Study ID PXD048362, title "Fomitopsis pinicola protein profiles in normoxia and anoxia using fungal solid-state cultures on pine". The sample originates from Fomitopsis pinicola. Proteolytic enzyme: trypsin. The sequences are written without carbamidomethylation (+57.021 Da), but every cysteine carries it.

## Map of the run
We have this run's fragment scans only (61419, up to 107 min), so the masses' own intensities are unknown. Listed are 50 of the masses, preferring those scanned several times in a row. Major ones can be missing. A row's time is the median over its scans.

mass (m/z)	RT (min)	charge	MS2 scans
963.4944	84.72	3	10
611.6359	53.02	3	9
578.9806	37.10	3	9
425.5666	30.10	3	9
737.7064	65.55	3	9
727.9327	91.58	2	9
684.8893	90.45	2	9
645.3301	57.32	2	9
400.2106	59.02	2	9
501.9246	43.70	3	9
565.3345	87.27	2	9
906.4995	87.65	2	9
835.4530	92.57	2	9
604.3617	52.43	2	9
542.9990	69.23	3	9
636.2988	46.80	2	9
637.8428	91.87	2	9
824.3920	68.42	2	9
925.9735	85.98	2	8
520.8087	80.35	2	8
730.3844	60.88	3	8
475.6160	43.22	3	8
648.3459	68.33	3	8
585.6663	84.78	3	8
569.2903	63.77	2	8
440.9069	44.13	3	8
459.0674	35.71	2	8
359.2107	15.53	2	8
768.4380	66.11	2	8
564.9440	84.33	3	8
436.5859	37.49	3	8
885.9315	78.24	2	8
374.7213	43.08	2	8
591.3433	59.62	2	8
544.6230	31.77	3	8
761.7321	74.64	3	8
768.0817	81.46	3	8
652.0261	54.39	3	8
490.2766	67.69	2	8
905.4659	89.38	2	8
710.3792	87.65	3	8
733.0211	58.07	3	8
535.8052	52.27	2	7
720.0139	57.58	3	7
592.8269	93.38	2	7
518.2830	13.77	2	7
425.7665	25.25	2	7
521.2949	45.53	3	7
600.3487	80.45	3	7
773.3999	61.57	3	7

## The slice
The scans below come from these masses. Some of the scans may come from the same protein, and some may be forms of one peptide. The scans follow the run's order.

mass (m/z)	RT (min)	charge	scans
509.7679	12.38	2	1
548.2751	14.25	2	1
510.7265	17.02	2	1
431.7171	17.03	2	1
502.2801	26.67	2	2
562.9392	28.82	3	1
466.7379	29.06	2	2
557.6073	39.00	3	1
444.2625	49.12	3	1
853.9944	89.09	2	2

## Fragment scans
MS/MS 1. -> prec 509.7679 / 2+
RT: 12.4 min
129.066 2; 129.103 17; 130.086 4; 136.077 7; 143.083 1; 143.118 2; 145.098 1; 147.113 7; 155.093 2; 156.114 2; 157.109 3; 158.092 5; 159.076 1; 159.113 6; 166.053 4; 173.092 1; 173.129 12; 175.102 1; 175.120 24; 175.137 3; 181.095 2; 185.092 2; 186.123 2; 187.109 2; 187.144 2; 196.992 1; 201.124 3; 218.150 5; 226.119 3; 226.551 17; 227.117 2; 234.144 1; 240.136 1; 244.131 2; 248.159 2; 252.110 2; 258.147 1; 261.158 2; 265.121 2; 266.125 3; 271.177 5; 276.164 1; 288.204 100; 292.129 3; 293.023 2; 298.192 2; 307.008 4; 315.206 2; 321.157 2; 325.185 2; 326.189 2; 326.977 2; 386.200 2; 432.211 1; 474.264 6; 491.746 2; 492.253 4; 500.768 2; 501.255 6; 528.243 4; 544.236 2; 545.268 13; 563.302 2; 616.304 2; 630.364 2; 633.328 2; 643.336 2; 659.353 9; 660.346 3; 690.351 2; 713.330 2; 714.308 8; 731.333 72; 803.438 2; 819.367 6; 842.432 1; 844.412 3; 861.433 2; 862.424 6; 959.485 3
Suggested sequence: RSVSDADIR - 98%
What each peak is: 175.12 [y1], 288.20 [y2], 474.26 [y4], 862.42 [y8], 545.27 [b5], 616.30 [b6], 731.33 [b7], 844.41 [b8], 157.11 [y1-H2O], 158.09 [y1-NH3], 271.18 [y2-NH3], 386.20 [y3-NH3], 227.12 [b2-NH3], 528.24 [b5-NH3], 713.33 [b7-H2O], 714.31 [b7-NH3], 500.77 [p-H2O++], 501.26 [p-NH3++], 159.11 [int. SV-CO], 187.11 [int. SV]

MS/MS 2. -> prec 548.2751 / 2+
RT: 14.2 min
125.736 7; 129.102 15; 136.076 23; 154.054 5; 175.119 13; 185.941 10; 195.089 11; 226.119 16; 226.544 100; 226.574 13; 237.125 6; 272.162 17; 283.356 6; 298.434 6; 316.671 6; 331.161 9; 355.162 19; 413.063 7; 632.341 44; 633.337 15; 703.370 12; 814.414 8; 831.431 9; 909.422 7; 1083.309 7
Suggested sequence: YTQAPSSVSR - 90%
What each peak is: 175.12 [y1], 632.34 [y6], 316.67 [y6++], 703.37 [y7], 831.43 [y8], 814.41 [y8-NH3], 237.13 [a2], 136.08 [imm(Y)]

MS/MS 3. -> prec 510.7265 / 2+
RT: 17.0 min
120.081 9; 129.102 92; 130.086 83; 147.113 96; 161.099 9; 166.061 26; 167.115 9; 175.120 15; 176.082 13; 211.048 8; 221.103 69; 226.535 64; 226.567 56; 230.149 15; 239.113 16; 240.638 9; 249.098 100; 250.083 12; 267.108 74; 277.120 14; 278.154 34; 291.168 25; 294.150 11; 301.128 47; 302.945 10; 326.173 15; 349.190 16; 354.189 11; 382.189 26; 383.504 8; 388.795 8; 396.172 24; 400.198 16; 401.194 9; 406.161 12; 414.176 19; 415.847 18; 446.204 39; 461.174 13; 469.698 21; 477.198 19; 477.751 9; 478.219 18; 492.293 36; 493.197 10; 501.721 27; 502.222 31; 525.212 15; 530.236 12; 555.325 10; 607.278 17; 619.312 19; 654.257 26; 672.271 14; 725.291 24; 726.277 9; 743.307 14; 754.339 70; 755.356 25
Suggested sequence: EHFEEAMK - 99%
What each peak is: 147.11 [y1], 278.15 [y2], 349.19 [y3], 607.28 [y5], 754.34 [y6], 446.20 [y7++], 267.11 [b2], 414.18 [b3], 672.27 [b5], 743.31 [b6], 129.10 [y1-H2O], 130.09 [y1-NH3], 249.10 [b2-H2O], 396.17 [b3-H2O], 525.21 [b4-H2O], 654.26 [b5-H2O], 725.29 [b6-H2O], 239.11 [a2], 501.72 [p-H2O++], 277.12 [int. FE], 406.16 [int. FEE], 477.20 [int. FEEA], 120.08 [imm(F)], 502.22 [p-H2O++ M+1]

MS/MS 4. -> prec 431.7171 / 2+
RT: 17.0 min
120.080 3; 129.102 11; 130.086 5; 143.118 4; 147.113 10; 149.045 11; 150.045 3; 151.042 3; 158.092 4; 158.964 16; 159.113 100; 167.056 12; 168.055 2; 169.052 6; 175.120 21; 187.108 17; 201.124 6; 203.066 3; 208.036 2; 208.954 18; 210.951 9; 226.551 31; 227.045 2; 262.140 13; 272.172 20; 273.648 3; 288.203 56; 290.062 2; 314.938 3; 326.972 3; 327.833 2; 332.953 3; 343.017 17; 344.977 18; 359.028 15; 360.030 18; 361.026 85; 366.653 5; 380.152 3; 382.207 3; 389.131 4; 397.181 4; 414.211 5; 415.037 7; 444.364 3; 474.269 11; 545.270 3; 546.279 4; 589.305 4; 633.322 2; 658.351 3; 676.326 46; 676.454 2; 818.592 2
Compared with scan 1, the neutral mass is about 156.10 Da lighter. Recurring here: scan 1's y1, y2 and y4.
Suggested sequence: SVSDADIR - 70%
What each peak is: 175.12 [y1], 288.20 [y2], 474.27 [y4], 589.31 [y5], 676.33 [y6], 187.11 [b2], 158.09 [y1-NH3], 159.11 [a2], 389.13 [int. SDAD]

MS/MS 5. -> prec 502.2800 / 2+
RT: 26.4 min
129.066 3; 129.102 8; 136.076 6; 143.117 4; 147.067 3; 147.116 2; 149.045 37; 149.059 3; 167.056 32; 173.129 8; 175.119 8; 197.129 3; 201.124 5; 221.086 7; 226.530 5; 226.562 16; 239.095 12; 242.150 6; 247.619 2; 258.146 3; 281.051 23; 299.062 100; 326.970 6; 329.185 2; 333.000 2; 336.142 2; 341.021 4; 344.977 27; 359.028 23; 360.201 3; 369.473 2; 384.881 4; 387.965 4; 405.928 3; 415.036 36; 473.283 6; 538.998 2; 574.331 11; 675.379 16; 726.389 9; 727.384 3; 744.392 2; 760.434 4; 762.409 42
Suggested sequence: AGISTTLNAR - 99%
What each peak is: 175.12 [y1], 360.20 [y3], 473.28 [y4], 574.33 [y5], 675.38 [y6], 762.41 [y7], 129.07 [b2], 242.15 [b3], 329.19 [b4]

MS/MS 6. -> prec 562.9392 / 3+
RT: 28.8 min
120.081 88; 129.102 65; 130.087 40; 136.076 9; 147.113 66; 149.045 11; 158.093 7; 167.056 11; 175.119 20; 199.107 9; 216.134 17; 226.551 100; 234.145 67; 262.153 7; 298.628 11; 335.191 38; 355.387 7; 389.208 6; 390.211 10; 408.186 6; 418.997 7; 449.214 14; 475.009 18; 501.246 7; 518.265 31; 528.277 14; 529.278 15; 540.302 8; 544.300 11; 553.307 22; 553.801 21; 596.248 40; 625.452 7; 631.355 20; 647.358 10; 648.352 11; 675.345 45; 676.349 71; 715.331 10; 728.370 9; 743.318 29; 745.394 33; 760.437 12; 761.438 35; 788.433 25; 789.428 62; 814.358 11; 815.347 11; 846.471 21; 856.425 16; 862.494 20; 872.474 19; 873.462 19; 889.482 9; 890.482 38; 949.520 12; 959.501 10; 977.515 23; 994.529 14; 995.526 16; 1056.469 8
Suggested sequence: RYEM(ox)FAQNLQQSR - 99%
What each peak is: 175.12 [y1], 262.15 [y2], 390.21 [y3], 518.27 [y4], 631.36 [y5], 745.39 [y6], 873.46 [y7], 449.21 [b3], 596.25 [b4], 298.63 [b4++], 743.32 [b5], 814.36 [b6], 1056.47 [b8], 158.09 [y1-NH3], 501.25 [y4-NH3], 728.37 [y6-NH3], 856.43 [y7-NH3], 120.08 [imm(F)], 136.08 [imm(Y)]
Likely also present: REELFITSK (2+), giving 147.11 [y1], 234.15 [y2], 335.19 [y3], 528.28 [b4], 675.35 [b5], 788.43 [b6], 889.48 [b7]

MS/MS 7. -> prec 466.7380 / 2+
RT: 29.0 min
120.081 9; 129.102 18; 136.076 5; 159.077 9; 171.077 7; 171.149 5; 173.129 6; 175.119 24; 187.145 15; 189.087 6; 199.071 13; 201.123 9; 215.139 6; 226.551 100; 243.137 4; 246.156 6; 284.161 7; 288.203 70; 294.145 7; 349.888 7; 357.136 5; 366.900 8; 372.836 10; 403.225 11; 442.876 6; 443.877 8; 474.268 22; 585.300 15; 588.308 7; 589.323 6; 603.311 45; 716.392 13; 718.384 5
Suggested sequence: ESIEADIR - 99%
What each peak is: 175.12 [y1], 288.20 [y2], 474.27 [y4], 603.31 [y5], 716.39 [y6], 585.30 [y5-H2O], 199.07 [b2-H2O], 189.09 [a2], 173.13 [int. SI-CO], 201.12 [int. SI]

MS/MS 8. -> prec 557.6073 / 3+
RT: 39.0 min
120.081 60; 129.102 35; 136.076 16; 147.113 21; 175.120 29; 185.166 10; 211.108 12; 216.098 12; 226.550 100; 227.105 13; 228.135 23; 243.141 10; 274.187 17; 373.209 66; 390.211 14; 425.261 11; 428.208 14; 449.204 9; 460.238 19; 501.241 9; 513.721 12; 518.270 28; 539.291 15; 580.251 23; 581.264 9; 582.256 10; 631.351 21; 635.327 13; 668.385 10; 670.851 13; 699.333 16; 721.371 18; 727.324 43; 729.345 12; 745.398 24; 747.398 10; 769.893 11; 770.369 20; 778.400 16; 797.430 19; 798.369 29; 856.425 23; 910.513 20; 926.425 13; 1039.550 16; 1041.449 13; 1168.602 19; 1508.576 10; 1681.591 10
Compared with scan 6, the neutral mass is about 16.00 Da lighter. Recurring here: scan 6's y1, y3, y4, y5 and y6. Moved by the same mass: scan 6's b4 to 580.25, b5 to 727.32, b6 to 798.37.
Suggested sequence: RYEMFAQNLQQSR - 99%
What each peak is: 175.12 [y1], 390.21 [y3], 518.27 [y4], 631.35 [y5], 745.40 [y6], 580.25 [b4], 727.32 [b5], 798.37 [b6], 926.43 [b7], 501.24 [y4-NH3], 856.43 [y7-NH3], 699.33 [a5], 770.37 [a6], 120.08 [imm(F)], 136.08 [imm(Y)]
Likely also present: INTATEEIEKDLHR (3+), giving 228.14 [b2], 425.26 [y3], 668.39 [y5], 797.43 [y6], 910.51 [y7], 1168.60 [y9]

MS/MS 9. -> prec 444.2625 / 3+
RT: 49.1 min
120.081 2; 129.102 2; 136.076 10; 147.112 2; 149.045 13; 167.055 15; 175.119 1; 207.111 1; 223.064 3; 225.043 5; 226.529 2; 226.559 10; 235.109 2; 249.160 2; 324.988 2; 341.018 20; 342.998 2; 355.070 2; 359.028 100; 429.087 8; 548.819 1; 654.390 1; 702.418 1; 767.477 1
Suggested sequence: YISSILTAHVVK - 80%
What each peak is: 147.11 [y1], 654.39 [y6], 767.48 [y7], 129.10 [y1-H2O], 249.16 [a2], 136.08 [imm(Y)]

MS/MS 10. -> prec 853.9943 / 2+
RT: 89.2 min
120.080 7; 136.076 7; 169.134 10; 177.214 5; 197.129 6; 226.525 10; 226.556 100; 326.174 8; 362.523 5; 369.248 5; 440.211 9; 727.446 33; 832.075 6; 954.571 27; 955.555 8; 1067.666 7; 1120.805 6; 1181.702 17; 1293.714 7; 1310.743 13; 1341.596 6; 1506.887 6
Suggested sequence: LSPVENINLPAALLSR - 90%
What each peak is: 727.45 [y7], 954.57 [y9], 1067.67 [y10], 1181.70 [y11], 1310.74 [y12], 1293.71 [y12-NH3], 326.17 [int. PVE], 369.25 [int. AALL], 440.21 [int. PVEN]

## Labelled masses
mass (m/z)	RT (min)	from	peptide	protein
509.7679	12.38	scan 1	RSVSDADIR	AAA ATPase (S8FSC3)
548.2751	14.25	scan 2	YTQAPSSVSR	Elongator complex protein 1 (S8F4J4)
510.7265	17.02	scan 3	EHFEEAMK	AAA ATPase (S8FSC3)
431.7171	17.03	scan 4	SVSDADIR (uncertain)	AAA ATPase (S8FSC3), if the peptide is right
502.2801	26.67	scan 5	AGISTTLNAR	MCM7
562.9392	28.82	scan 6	RYEM(ox)FAQNLQQSR	AAA ATPase (S8FSC3)
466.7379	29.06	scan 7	ESIEADIR	AAA ATPase (S8FSC3)
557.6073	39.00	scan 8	RYEMFAQNLQQSR	AAA ATPase (S8FSC3)
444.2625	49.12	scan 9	YISSILTAHVVK (uncertain)	Elongator complex protein 1 (S8F4J4), if the peptide is right
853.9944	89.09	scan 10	LSPVENINLPAALLSR	MCM7

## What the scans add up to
- Scans 1, 3, 6, 7 and 8: 4 peptides of AAA ATPase (FOMPIDRAFT_1023434, S8FSC3, Fomitopsis schrenkii). These scans cover residues 711-718, 753-760 and 764-785 of its 823 residues. Scan 4 may belong here too.
- Scans 5 and 10: 2 peptides of DNA replication licensing factor MCM7 (MCM7, S8F568, Fomitopsis schrenkii). These scans cover residues 494-503 and 521-536 of its 791 residues.